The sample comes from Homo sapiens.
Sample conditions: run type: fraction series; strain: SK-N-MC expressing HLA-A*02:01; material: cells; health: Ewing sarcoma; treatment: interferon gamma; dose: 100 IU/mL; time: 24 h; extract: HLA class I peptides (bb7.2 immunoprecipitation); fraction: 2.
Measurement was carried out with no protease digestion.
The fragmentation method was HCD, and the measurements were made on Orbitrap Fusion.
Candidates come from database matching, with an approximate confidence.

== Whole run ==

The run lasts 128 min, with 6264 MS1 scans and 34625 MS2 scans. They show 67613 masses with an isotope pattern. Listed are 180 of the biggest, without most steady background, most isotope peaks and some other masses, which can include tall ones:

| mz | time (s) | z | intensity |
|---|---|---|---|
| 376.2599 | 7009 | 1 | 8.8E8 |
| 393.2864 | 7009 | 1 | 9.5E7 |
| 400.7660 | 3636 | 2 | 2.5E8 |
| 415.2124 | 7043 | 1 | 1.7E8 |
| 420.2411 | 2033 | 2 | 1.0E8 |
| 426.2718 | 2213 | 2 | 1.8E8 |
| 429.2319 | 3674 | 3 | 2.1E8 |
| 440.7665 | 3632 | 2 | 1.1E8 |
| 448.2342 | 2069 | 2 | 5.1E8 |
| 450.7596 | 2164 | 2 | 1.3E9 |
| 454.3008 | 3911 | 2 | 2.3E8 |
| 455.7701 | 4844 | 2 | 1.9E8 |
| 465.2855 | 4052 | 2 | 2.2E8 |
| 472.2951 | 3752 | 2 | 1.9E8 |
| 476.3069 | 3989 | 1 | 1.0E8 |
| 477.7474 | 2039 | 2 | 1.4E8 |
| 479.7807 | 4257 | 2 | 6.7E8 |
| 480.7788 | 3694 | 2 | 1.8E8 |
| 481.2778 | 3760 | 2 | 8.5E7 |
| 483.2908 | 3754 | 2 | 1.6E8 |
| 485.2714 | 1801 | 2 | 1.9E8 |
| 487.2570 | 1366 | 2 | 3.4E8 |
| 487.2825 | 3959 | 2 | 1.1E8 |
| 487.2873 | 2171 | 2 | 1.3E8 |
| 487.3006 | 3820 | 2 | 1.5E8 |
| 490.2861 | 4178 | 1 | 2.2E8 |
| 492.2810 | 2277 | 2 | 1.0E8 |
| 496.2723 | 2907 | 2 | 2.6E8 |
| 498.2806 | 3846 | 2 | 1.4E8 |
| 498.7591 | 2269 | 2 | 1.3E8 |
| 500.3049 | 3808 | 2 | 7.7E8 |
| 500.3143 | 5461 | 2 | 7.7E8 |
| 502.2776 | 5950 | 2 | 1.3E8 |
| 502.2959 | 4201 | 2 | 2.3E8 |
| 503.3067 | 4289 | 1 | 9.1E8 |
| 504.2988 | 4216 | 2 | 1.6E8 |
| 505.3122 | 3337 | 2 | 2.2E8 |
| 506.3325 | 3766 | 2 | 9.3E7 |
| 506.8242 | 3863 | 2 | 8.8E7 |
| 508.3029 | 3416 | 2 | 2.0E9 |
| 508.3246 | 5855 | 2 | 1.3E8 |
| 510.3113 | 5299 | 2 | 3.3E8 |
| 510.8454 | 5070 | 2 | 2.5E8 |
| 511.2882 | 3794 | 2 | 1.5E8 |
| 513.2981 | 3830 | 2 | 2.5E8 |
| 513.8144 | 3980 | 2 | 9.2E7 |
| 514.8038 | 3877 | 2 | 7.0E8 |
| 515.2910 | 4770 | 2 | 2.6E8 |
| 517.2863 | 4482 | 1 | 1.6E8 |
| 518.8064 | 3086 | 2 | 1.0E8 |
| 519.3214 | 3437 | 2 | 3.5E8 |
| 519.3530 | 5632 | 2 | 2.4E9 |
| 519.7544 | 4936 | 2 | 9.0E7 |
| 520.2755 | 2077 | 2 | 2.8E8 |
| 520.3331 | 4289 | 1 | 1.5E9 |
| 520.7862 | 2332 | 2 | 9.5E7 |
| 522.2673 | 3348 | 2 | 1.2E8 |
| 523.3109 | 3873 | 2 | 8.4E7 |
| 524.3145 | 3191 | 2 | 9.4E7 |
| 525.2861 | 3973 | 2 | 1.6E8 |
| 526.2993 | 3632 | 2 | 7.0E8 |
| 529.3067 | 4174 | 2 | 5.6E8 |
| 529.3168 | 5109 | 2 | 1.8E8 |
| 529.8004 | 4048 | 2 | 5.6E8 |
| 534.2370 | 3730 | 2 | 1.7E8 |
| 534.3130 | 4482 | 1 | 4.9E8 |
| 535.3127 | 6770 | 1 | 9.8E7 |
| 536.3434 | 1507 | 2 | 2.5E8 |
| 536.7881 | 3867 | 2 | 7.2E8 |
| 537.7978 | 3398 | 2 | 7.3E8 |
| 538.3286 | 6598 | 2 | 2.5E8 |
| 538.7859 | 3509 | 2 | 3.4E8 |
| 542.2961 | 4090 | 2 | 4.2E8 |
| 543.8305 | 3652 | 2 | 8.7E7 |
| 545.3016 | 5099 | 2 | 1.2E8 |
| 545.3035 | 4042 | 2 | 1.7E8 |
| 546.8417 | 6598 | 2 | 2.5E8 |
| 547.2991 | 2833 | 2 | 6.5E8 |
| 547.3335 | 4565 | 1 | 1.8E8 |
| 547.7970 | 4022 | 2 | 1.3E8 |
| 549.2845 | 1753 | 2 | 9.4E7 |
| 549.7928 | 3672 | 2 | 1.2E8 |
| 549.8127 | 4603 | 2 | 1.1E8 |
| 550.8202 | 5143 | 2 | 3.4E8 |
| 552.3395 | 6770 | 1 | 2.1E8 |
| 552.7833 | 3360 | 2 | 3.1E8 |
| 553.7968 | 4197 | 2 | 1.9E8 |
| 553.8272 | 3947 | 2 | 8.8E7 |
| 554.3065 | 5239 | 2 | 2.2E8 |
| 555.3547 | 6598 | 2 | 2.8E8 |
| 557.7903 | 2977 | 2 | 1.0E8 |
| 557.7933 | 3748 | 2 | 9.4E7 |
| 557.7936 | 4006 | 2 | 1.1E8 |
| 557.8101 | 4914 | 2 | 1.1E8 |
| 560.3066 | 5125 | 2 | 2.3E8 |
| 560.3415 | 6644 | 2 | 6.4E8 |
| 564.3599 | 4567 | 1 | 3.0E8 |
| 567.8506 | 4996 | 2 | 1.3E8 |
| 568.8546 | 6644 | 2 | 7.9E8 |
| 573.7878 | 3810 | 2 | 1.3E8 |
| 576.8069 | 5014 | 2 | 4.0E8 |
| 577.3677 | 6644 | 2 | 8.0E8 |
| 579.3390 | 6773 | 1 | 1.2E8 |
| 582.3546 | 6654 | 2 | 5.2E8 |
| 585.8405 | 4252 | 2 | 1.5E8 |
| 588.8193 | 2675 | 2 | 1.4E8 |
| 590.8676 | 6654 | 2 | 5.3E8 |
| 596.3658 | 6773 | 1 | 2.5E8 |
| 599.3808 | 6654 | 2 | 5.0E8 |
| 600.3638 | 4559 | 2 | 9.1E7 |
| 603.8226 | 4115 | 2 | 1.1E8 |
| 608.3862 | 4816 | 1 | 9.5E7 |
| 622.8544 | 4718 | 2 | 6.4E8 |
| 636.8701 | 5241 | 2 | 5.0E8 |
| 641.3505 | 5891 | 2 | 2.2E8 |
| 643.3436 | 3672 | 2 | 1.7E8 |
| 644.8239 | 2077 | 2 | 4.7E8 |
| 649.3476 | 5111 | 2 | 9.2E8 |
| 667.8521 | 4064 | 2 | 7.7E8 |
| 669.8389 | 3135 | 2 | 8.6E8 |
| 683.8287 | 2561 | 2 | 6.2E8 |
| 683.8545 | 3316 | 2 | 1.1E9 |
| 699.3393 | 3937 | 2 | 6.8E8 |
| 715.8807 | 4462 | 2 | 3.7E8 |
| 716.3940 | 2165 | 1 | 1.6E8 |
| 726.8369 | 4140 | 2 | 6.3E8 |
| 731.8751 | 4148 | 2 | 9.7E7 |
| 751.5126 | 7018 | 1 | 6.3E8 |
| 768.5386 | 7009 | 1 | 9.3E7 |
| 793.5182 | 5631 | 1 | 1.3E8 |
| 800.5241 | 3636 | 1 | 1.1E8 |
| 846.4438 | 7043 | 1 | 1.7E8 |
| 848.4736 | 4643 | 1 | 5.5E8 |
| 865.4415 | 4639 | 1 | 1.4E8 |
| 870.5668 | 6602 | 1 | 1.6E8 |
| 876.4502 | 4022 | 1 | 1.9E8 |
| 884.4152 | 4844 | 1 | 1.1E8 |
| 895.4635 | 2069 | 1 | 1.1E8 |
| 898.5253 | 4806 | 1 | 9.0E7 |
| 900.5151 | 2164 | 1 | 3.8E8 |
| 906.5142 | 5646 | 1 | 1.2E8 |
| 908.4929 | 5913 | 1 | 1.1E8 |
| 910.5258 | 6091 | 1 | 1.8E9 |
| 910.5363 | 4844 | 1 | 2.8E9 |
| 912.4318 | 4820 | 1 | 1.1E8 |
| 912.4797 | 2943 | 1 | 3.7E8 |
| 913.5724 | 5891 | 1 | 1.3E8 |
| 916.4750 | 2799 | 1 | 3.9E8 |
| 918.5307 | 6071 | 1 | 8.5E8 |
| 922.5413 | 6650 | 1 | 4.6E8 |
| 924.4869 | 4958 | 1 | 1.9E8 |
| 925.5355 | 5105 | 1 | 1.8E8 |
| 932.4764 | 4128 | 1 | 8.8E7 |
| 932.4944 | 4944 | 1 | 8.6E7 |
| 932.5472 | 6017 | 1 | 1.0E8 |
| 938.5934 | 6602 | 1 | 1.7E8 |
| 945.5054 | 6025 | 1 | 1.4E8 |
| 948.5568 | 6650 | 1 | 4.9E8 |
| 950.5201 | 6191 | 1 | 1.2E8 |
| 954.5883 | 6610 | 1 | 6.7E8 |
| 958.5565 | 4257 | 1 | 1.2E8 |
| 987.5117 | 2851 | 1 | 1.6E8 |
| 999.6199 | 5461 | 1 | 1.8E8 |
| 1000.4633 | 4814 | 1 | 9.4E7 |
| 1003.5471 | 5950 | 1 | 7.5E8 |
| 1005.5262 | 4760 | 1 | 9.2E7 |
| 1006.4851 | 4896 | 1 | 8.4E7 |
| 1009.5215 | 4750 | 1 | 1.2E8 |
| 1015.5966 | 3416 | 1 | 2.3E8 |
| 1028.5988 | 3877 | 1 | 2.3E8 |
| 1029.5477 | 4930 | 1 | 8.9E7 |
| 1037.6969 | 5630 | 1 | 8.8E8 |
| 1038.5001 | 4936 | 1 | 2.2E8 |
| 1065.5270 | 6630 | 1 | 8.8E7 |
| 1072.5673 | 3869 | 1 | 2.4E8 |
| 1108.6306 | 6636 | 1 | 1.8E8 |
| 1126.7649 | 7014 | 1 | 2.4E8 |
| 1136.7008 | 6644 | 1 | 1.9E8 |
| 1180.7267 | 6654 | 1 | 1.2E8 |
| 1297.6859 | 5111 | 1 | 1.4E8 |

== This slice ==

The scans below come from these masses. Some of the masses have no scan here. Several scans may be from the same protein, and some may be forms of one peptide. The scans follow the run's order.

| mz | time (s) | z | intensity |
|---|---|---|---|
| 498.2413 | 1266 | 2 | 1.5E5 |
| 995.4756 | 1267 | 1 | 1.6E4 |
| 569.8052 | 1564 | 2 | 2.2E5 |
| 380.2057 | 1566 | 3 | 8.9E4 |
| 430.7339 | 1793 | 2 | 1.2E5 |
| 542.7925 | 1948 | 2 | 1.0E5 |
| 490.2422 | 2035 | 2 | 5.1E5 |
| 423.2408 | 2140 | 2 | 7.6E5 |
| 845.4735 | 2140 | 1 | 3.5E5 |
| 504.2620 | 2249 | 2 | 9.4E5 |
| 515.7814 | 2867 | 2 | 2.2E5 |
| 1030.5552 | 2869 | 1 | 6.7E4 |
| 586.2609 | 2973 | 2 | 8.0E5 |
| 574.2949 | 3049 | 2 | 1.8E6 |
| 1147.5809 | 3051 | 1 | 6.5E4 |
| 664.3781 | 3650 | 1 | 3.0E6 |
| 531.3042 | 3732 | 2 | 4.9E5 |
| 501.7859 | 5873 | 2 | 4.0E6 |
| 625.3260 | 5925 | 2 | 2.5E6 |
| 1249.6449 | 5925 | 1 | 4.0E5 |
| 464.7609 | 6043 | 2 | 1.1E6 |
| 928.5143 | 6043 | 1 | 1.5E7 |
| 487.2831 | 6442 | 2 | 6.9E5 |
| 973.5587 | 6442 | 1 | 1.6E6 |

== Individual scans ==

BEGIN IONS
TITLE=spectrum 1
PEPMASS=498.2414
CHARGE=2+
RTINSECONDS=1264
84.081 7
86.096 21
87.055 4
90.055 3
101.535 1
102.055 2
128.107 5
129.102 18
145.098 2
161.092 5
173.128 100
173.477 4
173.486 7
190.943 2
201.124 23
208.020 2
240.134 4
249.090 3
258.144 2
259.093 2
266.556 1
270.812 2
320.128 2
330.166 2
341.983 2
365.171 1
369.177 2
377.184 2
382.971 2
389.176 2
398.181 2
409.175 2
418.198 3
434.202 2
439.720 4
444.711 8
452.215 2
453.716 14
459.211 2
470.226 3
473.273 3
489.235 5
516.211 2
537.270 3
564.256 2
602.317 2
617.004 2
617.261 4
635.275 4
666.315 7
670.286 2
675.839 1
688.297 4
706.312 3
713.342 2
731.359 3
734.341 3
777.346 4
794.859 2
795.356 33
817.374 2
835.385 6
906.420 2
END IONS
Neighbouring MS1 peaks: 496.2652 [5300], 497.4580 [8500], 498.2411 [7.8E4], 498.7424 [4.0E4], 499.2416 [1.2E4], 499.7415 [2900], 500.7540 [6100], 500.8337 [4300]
Matched peaks: {"a2": 173.13, "y7": 795.36, "b2": 201.12, "immonium L/I": 86.10, "b8 2+": 453.72, "b8-H2O 2+": 444.71, "immonium K-NH3": 84.08, "y6": 666.32, "b7": 835.39, "y2": 161.09, "parent-H2O 2+": 489.24, "y7-H2O": 777.35, "internal EK-H2O": 240.13, "y5-CH4SO": 473.27, "y1": 90.06, "y7-CH4SO": 731.36, "y5": 537.27, "b6": 734.34, "b7 2+": 418.20, "internal M[Oxidation]T": 249.09, "b8": 906.42, "internal EE": 259.09, "y7 2+": 398.18, "b7-H2O": 817.37, "y4": 409.18, "b3": 330.17, "y6-CH4SO": 602.32, "b4": 459.21, "internal EK": 258.14, "y7-H2O 2+": 389.18, "immonium E": 102.06, "internal KM[Oxidation]T": 377.18, "internal M[Oxidation]TA": 320.13}
Best match: SIEEKM[Oxidation]TAA
Conf.: near certain
Source protein: E3 ubiquitin-protein ligase RNF216 (RNF216, Q9NWF9)

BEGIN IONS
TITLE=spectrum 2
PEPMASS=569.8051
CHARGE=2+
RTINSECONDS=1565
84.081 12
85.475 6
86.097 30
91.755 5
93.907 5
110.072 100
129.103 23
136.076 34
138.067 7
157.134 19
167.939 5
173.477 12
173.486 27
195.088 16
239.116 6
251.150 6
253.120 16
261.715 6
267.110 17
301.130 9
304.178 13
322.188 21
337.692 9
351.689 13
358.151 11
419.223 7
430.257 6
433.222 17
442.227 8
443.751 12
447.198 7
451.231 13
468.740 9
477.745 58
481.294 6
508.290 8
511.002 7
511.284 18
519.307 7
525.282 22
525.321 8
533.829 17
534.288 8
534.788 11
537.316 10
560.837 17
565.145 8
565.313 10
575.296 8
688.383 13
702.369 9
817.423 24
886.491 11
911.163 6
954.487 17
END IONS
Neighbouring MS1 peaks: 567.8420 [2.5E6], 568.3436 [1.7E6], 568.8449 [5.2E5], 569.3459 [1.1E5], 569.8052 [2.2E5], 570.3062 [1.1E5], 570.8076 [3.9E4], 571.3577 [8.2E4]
Matched peaks: {"immonium H": 110.07, "y8 2+": 477.75, "immonium Y": 136.08, "immonium L/I": 86.10, "y7": 817.42, "b9 2+": 525.28, "b3": 322.19, "a2": 157.13, "internal HE": 267.11, "y8": 954.49, "b4-H2O": 433.22, "y2": 253.12, "internal GH": 195.09, "y6": 688.38, "b3-H2O": 304.18, "b4": 451.23, "b8 2+": 443.75, "immonium K-NH3": 84.08, "b8": 886.49, "internal GHY": 358.15, "internal HY": 301.13, "y8-H2O 2+": 468.74, "internal HELK": 508.29, "y9 2+": 534.29, "y5": 575.30, "y4": 447.20, "internal HE-CO": 239.12, "internal LH": 251.15}
Best match: ALHELKGHYA
Conf.: near certain
Source protein: E3 ubiquitin-protein ligase RNF216 (RNF216, Q9NWF9)

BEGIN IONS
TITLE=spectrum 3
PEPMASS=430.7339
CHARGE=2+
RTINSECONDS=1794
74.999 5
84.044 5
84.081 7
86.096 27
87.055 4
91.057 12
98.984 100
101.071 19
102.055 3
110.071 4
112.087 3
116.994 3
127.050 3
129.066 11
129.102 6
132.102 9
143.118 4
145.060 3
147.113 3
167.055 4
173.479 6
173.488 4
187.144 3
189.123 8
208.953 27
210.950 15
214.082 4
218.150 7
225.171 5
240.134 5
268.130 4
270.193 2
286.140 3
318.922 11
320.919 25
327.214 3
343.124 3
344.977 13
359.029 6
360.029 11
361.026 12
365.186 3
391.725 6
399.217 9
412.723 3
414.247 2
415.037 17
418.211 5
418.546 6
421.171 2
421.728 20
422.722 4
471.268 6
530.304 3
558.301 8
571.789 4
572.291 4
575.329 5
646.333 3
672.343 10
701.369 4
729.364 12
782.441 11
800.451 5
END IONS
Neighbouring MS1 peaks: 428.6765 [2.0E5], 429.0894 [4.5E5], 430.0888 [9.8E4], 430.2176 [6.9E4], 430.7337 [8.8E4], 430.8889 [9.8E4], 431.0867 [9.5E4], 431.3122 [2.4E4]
Matched peaks: {"immonium L/I": 86.10, "parent-H2O 2+": 421.73, "b8": 729.36, "b7": 672.34, "y1": 132.10, "y2": 189.12, "b6": 558.30, "b5": 471.27, "immonium N": 87.06, "a8": 701.37, "a6": 530.30, "b8 2+": 365.19, "immonium R-NH3": 112.09, "y3-NH3": 286.14, "b3": 327.21, "b2": 270.19, "b4": 414.25}
Best match: RLGSGSNGL
Conf.: near certain
Source protein: Sentrin-specific protease 2 (SENP2, Q9HC62)

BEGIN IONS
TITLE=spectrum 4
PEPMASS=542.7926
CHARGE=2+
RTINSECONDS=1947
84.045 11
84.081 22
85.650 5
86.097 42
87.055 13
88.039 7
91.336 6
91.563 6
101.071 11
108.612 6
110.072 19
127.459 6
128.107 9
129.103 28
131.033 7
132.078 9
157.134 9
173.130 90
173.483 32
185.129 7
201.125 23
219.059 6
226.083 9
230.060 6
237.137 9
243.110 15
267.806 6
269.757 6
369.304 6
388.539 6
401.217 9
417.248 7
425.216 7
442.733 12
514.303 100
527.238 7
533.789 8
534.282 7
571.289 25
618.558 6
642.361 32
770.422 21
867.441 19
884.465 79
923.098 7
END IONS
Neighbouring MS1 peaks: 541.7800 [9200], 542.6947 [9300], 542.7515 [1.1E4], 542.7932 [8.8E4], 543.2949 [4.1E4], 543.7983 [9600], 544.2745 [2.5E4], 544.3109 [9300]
Matched peaks: {"y4": 514.30, "a2": 173.13, "y7": 884.47, "immonium L/I": 86.10, "y5": 642.36, "b5": 571.29, "b2": 201.13, "y6": 770.42, "y7-NH3": 867.44, "internal NQ": 243.11, "immonium N": 87.06, "y7 2+": 442.73, "immonium E-H2O": 84.05, "immonium Q": 101.07, "parent-H2O 2+": 533.79, "parent-NH3 2+": 534.28, "y3": 417.25, "b4-H2O": 425.22}
Best match: SLNQQPREI
Conf.: near certain
Source protein: E3 ubiquitin-protein ligase RNF216 (RNF216, Q9NWF9)

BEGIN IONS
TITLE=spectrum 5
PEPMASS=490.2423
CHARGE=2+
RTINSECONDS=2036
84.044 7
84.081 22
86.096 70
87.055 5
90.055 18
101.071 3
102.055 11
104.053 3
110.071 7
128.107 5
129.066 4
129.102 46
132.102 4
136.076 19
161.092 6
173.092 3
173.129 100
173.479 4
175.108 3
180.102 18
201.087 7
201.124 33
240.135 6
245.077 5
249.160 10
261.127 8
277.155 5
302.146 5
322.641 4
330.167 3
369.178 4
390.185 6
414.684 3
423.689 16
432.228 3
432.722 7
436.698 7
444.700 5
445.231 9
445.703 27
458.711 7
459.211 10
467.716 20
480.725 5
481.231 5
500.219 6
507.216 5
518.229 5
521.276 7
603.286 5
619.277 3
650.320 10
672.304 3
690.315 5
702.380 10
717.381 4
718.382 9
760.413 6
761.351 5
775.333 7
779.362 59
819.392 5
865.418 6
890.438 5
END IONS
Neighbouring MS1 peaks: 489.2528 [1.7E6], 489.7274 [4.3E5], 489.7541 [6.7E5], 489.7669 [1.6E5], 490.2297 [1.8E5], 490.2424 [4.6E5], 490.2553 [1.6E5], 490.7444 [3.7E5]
Compared with scan 1, this peptide measures about 16.00 Da lighter. Shared peaks include that scan's b2, b3, b4, y1 and y2. Moved by the same mass: scan 1's b7 to 819.39, b8 to 890.44, y5 to 521.28, y6 to 650.32, y7 to 779.36.
Matched peaks: {"a2": 173.13, "immonium L/I": 86.10, "y7": 779.36, "b2": 201.12, "immonium K-NH3": 84.08, "y1": 90.06, "immonium E": 102.06, "b4": 459.21, "y6": 650.32, "immonium E-H2O": 84.04, "y5": 521.28, "y7 2+": 390.19, "y2": 161.09, "y7-H2O": 761.35, "internal EEKM": 518.23, "b8": 890.44, "b7": 819.39, "b3": 330.17, "internal TA": 173.09, "internal KMTA": 432.23, "immonium M": 104.05}
Best match: SIEEKMTAA
Conf.: near certain
Source protein: E3 ubiquitin-protein ligase RNF216 (RNF216, Q9NWF9)

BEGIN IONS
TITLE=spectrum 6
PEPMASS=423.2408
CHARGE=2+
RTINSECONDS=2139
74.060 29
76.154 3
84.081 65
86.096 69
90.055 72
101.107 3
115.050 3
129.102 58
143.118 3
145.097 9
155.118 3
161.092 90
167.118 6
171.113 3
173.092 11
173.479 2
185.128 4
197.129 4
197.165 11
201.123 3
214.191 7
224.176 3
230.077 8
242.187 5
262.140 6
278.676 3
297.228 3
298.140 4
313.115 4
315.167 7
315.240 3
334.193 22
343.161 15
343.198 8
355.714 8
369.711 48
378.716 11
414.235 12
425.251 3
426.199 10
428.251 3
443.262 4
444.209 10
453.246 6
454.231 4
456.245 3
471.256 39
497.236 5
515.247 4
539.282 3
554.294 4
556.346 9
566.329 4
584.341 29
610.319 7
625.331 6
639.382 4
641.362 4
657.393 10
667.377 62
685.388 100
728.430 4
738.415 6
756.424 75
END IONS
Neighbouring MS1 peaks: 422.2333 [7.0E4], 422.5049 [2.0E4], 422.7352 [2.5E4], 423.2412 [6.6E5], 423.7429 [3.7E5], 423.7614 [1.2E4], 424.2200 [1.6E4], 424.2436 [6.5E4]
Matched peaks: {"b7": 685.39, "y2": 161.09, "b8": 756.42, "y1": 90.06, "immonium L/I": 86.10, "immonium K-NH3": 84.08, "b7-H2O": 667.38, "b8-H2O 2+": 369.71, "b5": 471.26, "immonium T": 74.06, "b6": 584.34, "b7-H2O 2+": 334.19, "internal IGGD": 343.16, "parent-H2O 2+": 414.24, "b8 2+": 378.72, "internal TA": 173.09, "a7": 657.39, "internal TA-CO": 145.10, "a6": 556.35, "b7 2+": 343.20, "internal GGD": 230.08, "a2": 214.19, "b5-H2O": 453.25, "y3": 262.14, "b8-H2O": 738.42, "b2": 242.19, "b6-H2O": 566.33, "a8": 728.43, "a5": 443.26, "b5-NH3": 454.23, "b2-H2O": 224.18, "a1": 101.11, "internal IG": 171.11, "internal GG": 115.05, "internal IG-CO": 143.12}
Best match: KIGGDLTAA
Conf.: near certain
Source protein: YTH domain-containing family protein 3 (YTHDF3, Q7Z739)

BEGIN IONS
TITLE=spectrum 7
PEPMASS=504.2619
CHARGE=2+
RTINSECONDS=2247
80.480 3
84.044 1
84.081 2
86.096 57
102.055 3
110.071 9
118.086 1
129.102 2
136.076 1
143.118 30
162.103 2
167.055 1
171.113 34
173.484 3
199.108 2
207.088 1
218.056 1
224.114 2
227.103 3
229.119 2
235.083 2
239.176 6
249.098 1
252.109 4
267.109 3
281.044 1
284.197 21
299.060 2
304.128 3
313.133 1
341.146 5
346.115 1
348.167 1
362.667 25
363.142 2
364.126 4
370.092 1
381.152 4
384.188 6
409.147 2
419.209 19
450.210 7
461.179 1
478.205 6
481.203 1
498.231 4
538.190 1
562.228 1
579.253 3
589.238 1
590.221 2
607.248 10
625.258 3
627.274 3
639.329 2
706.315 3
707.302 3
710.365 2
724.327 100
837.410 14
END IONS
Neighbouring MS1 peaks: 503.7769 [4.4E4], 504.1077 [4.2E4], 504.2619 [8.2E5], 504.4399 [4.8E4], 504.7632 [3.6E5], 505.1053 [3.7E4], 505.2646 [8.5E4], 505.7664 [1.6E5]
Matched peaks: {"y6": 724.33, "immonium L/I": 86.10, "b2": 171.11, "a2": 143.12, "y6 2+": 362.67, "b3": 284.20, "y7 2+": 419.21, "y7": 837.41, "internal PENHE": 607.25, "immonium H": 110.07, "internal PENH": 478.21, "y3": 384.19, "internal PEN": 341.15, "internal NH": 252.11, "y4": 498.23, "internal ENH": 381.15, "internal HE": 267.11, "immonium E": 102.06, "internal PE": 227.10, "y6-NH3": 707.30, "y5": 627.27, "y6-H2O": 706.32, "internal NH-CO": 224.11, "internal ENH-H2O": 363.14, "y2-H2O": 229.12, "internal PE-CO": 199.11, "immonium E-H2O": 84.04, "internal HE-H2O": 249.10, "y4-NH3": 481.20, "y1": 118.09}
Best match: AVIPENHEV
Conf.: near certain
Source protein: Ubiquitin carboxyl-terminal hydrolase MINDY-1 (MINDY1, Q8N5J2)

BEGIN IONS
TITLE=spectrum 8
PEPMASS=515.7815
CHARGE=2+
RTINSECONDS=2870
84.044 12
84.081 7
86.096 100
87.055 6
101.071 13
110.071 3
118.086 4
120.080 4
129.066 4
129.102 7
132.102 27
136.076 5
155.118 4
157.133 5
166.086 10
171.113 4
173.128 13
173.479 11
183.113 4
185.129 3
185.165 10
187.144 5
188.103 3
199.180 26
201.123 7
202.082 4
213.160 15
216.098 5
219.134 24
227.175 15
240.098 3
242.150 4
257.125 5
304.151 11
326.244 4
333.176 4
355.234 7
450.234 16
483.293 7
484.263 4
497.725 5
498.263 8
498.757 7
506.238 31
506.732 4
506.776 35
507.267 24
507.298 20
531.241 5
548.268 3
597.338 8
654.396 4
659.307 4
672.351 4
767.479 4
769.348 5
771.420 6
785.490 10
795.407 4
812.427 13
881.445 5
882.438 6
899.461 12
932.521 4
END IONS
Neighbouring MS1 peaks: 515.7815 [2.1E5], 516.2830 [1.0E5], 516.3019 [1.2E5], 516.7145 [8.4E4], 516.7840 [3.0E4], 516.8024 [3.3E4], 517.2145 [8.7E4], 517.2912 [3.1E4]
Matched peaks: {"immonium L/I": 86.10, "parent-H2O 2+": 506.78, "y1": 132.10, "a2": 199.18, "parent-NH3 2+": 507.27, "y2": 219.13, "b2": 227.18, "immonium Q": 101.07, "b7": 812.43, "b8": 899.46, "immonium Q-NH3": 84.04, "b5": 597.34, "y2-H2O": 201.12, "b4": 483.29, "b3": 355.23, "b8-NH3": 882.44, "immonium N": 87.06, "b8-H2O": 881.45, "internal NT": 216.10, "y5-NH3": 531.24, "internal QQ": 257.13, "internal LQ": 242.15, "y3": 333.18, "internal NS": 202.08, "y6-NH3": 659.31, "b7-NH3": 795.41, "internal NT-CO": 188.10, "y5": 548.27}
Best match: ILQQNTNSL
Conf.: near certain
Source protein: Transcription factor Sp3 (SP3, Q02447)

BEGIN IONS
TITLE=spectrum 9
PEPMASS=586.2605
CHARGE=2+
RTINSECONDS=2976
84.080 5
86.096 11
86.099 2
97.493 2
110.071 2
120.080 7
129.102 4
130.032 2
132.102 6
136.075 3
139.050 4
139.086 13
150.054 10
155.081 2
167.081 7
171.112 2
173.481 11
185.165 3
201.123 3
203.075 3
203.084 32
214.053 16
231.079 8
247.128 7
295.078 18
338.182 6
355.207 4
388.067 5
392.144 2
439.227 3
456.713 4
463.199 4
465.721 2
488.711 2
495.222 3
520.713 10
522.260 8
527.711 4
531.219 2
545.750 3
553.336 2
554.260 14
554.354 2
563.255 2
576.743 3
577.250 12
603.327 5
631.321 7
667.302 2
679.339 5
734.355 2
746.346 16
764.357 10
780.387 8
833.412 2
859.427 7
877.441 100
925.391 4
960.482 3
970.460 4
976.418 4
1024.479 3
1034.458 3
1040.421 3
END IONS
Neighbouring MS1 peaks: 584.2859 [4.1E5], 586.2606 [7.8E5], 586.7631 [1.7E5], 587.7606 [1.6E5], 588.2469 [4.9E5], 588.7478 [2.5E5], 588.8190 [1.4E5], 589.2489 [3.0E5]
Matched peaks: no ion series assigned
Best match: unassigned

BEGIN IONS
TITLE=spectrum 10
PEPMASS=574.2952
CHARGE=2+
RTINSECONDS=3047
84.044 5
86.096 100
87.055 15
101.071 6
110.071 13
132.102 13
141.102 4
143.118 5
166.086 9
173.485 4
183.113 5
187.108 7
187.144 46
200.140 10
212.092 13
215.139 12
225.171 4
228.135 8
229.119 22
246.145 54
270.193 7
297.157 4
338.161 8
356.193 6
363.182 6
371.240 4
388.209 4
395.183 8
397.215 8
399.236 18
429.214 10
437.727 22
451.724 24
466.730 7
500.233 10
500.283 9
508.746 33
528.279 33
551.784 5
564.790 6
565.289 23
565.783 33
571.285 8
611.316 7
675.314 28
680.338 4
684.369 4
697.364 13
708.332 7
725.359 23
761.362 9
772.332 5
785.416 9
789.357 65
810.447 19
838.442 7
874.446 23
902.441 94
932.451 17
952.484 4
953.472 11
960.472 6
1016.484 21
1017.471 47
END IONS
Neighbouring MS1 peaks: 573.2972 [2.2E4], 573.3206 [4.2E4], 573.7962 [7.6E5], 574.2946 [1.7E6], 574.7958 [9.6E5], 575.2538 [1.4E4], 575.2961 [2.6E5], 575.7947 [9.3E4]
Matched peaks: {"immonium L/I": 86.10, "b7": 902.44, "b6": 789.36, "y2": 246.15, "b4": 528.28, "b8 2+": 508.75, "parent-NH3 2+": 565.78, "b5": 675.31, "b7 2+": 451.72, "a7": 874.45, "b6-CH4SO": 725.36, "parent-H2O 2+": 565.29, "y2-NH3": 229.12, "b8": 1016.48, "b3": 399.24, "immonium N": 87.06, "y1": 132.10, "b8-NH3 2+": 500.23, "a6": 761.36, "a4": 500.28, "y2-H2O": 228.14, "b6 2+": 395.18, "b5 2+": 338.16, "b5-CH4SO": 611.32, "b2": 270.19, "b7-CH4SO": 838.44, "b6-NH3": 772.33, "immonium E-H2O": 84.04, "a3": 371.24, "b8-CH4SO": 952.48}
Best match: RLEEM[Oxidation]NINI
Conf.: near certain
Source protein: Pericentrin (PCNT, O95613)
Likely also present: TLM[Oxidation]TLNTHSL/2 at m/z 573.80, with b2 215.14, y3 356.19, y5 571.29, y6 684.37, y7 785.42, y8 932.45

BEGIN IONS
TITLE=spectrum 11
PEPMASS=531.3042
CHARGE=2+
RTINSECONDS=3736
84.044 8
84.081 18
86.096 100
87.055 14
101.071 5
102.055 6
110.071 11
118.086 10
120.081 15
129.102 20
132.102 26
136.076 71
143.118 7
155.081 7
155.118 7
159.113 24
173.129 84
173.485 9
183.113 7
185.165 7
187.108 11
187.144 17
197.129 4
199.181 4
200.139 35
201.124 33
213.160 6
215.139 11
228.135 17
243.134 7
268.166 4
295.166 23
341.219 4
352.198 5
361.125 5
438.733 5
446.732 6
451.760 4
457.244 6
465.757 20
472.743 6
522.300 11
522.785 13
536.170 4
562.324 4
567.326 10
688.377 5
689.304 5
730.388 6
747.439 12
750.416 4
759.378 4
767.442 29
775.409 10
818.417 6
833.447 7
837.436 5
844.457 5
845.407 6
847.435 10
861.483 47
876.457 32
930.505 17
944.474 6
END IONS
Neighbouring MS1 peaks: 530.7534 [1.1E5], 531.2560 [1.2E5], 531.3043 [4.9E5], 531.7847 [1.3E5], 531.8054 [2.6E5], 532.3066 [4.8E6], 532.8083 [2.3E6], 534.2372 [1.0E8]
Matched peaks: {"immonium L/I": 86.10, "a2": 173.13, "immonium Y": 136.08, "y8": 861.48, "internal LN-CO": 200.14, "b2": 201.12, "b8": 767.44, "y1": 132.10, "y2": 295.17, "b9 2+": 465.76, "immonium K-NH3": 84.08, "b9": 930.51, "internal LN": 228.14, "immonium N": 87.06, "parent-NH3 2+": 522.79, "y7": 747.44, "parent-H2O 2+": 522.30, "internal GP": 155.08, "b2-H2O": 183.11, "b9-NH3 2+": 457.24, "y8-NH3": 844.46, "b8-NH3": 750.42, "internal GPL": 268.17, "y5": 562.32}
Best match: SLNGKGPLYL
Conf.: near certain
Source protein: YTH domain-containing family protein 3 (YTHDF3, Q7Z739)

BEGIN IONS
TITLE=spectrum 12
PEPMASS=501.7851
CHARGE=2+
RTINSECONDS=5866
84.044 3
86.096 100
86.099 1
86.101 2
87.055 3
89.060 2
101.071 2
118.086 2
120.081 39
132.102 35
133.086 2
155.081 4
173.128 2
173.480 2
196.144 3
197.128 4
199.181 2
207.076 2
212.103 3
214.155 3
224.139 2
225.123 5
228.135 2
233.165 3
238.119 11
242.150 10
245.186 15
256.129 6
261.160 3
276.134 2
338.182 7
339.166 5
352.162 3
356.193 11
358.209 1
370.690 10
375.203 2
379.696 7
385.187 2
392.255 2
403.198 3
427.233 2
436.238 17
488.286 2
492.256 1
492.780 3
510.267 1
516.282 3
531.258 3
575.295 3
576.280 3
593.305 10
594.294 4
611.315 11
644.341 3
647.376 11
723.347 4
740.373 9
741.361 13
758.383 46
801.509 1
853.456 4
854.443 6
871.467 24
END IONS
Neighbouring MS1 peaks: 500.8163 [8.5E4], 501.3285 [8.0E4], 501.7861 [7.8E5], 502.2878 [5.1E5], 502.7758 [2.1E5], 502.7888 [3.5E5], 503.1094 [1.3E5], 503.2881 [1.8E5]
Matched peaks: {"immonium L/I": 86.10, "b7": 758.38, "immonium F": 120.08, "y1": 132.10, "b8": 871.47, "y2": 245.19, "b7-NH3": 741.36, "internal PGT-H2O": 238.12, "b3": 356.19, "y6": 647.38, "b6": 611.32, "b2": 242.15, "b6-H2O": 593.31, "b7-H2O": 740.37, "b3-H2O": 338.18, "b8-NH3": 854.44, "internal PGT": 256.13, "b3-NH3": 339.17, "b2-NH3": 225.12, "b8-H2O": 853.46, "b6-NH3": 594.29, "internal PG": 155.08, "a2": 214.16, "parent-H2O 2+": 492.78, "internal PGTF": 403.20, "immonium N": 87.06, "immonium Q-NH3": 84.04, "internal FL-CO": 233.17, "internal FL": 261.16, "internal NP": 212.10, "internal PGTFL": 516.28, "b2-H2O": 224.14, "a1": 101.07, "internal LN": 228.14, "y3": 392.26, "b5": 510.27, "b5-H2O": 492.26}
Best match: QLNPGTFLI
Conf.: near certain
Source protein: Transcription factor Sp3 (SP3, Q02447)

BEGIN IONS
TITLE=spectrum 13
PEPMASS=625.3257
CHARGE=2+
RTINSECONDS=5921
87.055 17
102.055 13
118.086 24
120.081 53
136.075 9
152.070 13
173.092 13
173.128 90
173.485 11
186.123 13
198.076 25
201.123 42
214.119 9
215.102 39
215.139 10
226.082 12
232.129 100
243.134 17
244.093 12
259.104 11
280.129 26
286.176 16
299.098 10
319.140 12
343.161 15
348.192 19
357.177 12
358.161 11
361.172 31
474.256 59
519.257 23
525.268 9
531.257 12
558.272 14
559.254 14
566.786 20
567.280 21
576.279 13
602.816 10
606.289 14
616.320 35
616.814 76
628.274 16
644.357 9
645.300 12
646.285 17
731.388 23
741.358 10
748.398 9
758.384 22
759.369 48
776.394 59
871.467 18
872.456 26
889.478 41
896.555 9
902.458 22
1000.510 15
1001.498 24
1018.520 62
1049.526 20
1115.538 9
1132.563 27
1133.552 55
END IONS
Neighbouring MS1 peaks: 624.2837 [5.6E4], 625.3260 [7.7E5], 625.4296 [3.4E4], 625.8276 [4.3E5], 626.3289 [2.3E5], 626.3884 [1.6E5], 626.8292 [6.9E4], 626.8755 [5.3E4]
Matched peaks: {"y2": 232.13, "a2": 173.13, "parent-NH3 2+": 616.81, "b10": 1018.52, "y4": 474.26, "b8": 776.39, "immonium F": 120.08, "b8-NH3": 759.37, "b2": 201.12, "b9": 889.48, "y2-NH3": 215.10, "parent-H2O 2+": 616.32, "y3": 361.17, "b11": 1132.56, "b9-NH3": 872.46, "y1": 118.09, "b10-NH3": 1001.50, "b5": 519.26, "y7": 731.39, "y9": 902.46, "b8-H2O": 758.38, "y10": 1049.53, "b3": 348.19, "b9-H2O": 871.47, "internal LE": 243.13, "immonium N": 87.06, "b7-NH3": 646.29, "b10-H2O": 1000.51, "y3-H2O": 343.16, "b6": 606.29, "immonium E": 102.06, "internal EN": 244.09, "b7-H2O": 645.30, "internal FGN": 319.14, "internal EN-H2O": 226.08, "internal LEN": 357.18, "internal GNS": 259.10, "internal LE-CO": 215.14, "a8": 748.40, "y6": 644.36, "y2-H2O": 214.12, "b11-NH3": 1115.54}
Best match: SLFGNSGILENV
Conf.: near certain
Source protein: Centrosomal protein of 192 kDa (CEP192, Q8TEP8)

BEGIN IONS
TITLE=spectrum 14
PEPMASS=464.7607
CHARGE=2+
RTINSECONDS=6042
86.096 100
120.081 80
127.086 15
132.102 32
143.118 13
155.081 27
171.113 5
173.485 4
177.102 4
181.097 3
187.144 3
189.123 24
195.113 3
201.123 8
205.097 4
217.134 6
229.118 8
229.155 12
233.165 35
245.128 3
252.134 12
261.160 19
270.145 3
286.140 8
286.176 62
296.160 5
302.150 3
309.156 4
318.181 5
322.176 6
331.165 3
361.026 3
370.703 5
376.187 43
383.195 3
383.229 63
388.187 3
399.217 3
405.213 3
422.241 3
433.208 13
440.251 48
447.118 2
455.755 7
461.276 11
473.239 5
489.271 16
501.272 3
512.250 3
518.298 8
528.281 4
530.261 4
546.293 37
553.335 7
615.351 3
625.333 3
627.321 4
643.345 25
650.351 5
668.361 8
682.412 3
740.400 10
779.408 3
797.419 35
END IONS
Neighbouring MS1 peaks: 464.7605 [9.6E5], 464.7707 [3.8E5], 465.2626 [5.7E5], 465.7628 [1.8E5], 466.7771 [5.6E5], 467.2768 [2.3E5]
Matched peaks: {"immonium L/I": 86.10, "immonium F": 120.08, "y4": 383.23, "y3": 286.18, "y5": 440.25, "b3": 376.19, "b5": 546.29, "a2": 233.17, "b8": 797.42, "y1": 132.10, "internal GP": 155.08, "b6": 643.35, "y2": 189.12, "b2": 261.16, "b4": 489.27, "internal GP-CO": 127.09, "internal GPP": 252.13, "a4": 461.28, "b7": 740.40, "internal DLG": 286.14, "a5": 518.30, "internal LD-CO": 201.12, "y7": 668.36, "internal LD": 229.12, "parent-H2O 2+": 455.76, "y6": 553.34, "y7-H2O": 650.35, "y2-H2O": 171.11, "internal GPPG": 309.16, "b5-H2O": 528.28, "internal PP": 195.11, "a6": 615.35, "b8-H2O": 779.41, "internal DLGP": 383.20, "b6-H2O": 625.33}
Best match: FLDLGPPGI
Conf.: near certain
Source protein: E3 ubiquitin-protein ligase RNF216 (RNF216, Q9NWF9)

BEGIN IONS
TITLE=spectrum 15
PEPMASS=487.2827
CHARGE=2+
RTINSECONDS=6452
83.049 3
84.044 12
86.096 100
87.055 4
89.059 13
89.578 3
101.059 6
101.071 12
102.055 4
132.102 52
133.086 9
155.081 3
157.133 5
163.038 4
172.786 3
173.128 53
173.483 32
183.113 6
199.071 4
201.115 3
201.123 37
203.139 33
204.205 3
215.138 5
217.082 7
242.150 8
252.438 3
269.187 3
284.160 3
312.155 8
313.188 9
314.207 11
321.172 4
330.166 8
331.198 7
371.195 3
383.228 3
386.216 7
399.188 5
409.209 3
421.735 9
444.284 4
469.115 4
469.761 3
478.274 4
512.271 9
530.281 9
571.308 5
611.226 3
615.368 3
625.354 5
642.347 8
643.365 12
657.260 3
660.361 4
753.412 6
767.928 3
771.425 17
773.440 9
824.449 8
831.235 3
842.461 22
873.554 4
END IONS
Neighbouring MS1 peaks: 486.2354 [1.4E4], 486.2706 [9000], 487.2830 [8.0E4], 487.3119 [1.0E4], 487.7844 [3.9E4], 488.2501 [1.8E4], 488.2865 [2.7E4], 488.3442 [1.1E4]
Matched peaks: {"immonium L/I": 86.10, "a2": 173.13, "y1": 132.10, "b2": 201.12, "y2": 203.14, "b8": 842.46, "b7": 771.43, "immonium E-H2O": 84.04, "b6": 643.37, "immonium Q": 101.07, "b3": 314.21, "y3-H2O": 313.19, "b5-H2O": 512.27, "y7": 773.44, "b5": 530.28, "internal LSE": 330.17, "internal IQ": 242.15, "internal LSE-H2O": 312.16, "b8-H2O": 824.45, "y6-H2O": 642.35, "y3": 331.20, "internal SE": 217.08, "b7-H2O": 753.41, "b2-H2O": 183.11, "b6-H2O": 625.35, "immonium E": 102.06, "parent-H2O 2+": 478.27, "y6": 660.36, "internal SE-H2O": 199.07, "y4": 444.28, "a6": 615.37, "b4-H2O": 383.23, "internal EIQ": 371.20}
Best match: SLLSEIQAL
Conf.: near certain
Source protein: Pericentrin (PCNT, O95613) (or a close relative)

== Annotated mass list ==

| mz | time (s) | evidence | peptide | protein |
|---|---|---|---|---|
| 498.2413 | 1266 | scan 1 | SIEEKM[Oxidation]TAA | RNF216 |
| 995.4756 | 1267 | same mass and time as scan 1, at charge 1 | SIEEKM[Oxidation]TAA | RNF216 |
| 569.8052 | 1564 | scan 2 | ALHELKGHYA | RNF216 |
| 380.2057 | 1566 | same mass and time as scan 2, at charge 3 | ALHELKGHYA | RNF216 |
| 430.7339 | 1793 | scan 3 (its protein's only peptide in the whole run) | RLGSGSNGL | SENP2 (rests on one peptide) |
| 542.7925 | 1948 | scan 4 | SLNQQPREI | RNF216 |
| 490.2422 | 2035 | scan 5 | SIEEKMTAA | RNF216 |
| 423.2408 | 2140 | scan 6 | KIGGDLTAA | YTHDF3 |
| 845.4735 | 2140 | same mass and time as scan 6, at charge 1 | KIGGDLTAA | YTHDF3 |
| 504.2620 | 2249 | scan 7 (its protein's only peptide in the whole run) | AVIPENHEV | MINDY1 (rests on one peptide) |
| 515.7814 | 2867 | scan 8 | ILQQNTNSL | SP3 |
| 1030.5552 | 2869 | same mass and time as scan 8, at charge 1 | ILQQNTNSL | SP3 |
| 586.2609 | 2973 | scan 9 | not assigned | - |
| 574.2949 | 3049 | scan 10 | RLEEM[Oxidation]NINI | PCNT |
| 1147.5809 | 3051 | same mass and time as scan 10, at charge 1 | RLEEM[Oxidation]NINI | PCNT |
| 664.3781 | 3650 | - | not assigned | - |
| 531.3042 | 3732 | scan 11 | SLNGKGPLYL | YTHDF3 |
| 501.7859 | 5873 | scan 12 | QLNPGTFLI | SP3 |
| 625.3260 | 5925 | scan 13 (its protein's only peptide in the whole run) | SLFGNSGILENV | CEP192 (rests on one peptide) |
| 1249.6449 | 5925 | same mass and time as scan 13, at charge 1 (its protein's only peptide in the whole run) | SLFGNSGILENV | CEP192 (rests on one peptide) |
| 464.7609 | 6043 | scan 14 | FLDLGPPGI | RNF216 |
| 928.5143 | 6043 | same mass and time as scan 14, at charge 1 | FLDLGPPGI | RNF216 |
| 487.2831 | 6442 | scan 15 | SLLSEIQAL | PCNT (or a close relative) |
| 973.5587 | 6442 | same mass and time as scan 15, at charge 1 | SLLSEIQAL | PCNT (or a close relative) |

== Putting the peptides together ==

- Scans 1, 2, 4, 5 and 14: 4 peptides of E3 ubiquitin-protein ligase RNF216 (RNF216, Q9NWF9). These scans cover residues 77-85, 180-188, 393-402 and 662-670 of its 866 residues.
- Scans 6 and 11: 2 peptides of YTH domain-containing family protein 3 (YTHDF3, Q7Z739). These scans cover residues 195-203 and 454-463 of its 585 residues.
- Scans 8 and 12: 2 peptides of Transcription factor Sp3 (SP3, Q02447). These scans cover residues 348-356 and 442-450 of its 781 residues.
- Scans 10 and 15: 2 peptides of Pericentrin (PCNT, O95613). These scans cover residues 1566-1574 and 2516-2524 of its 3336 residues. 1 of the peptides could also come from a close relative.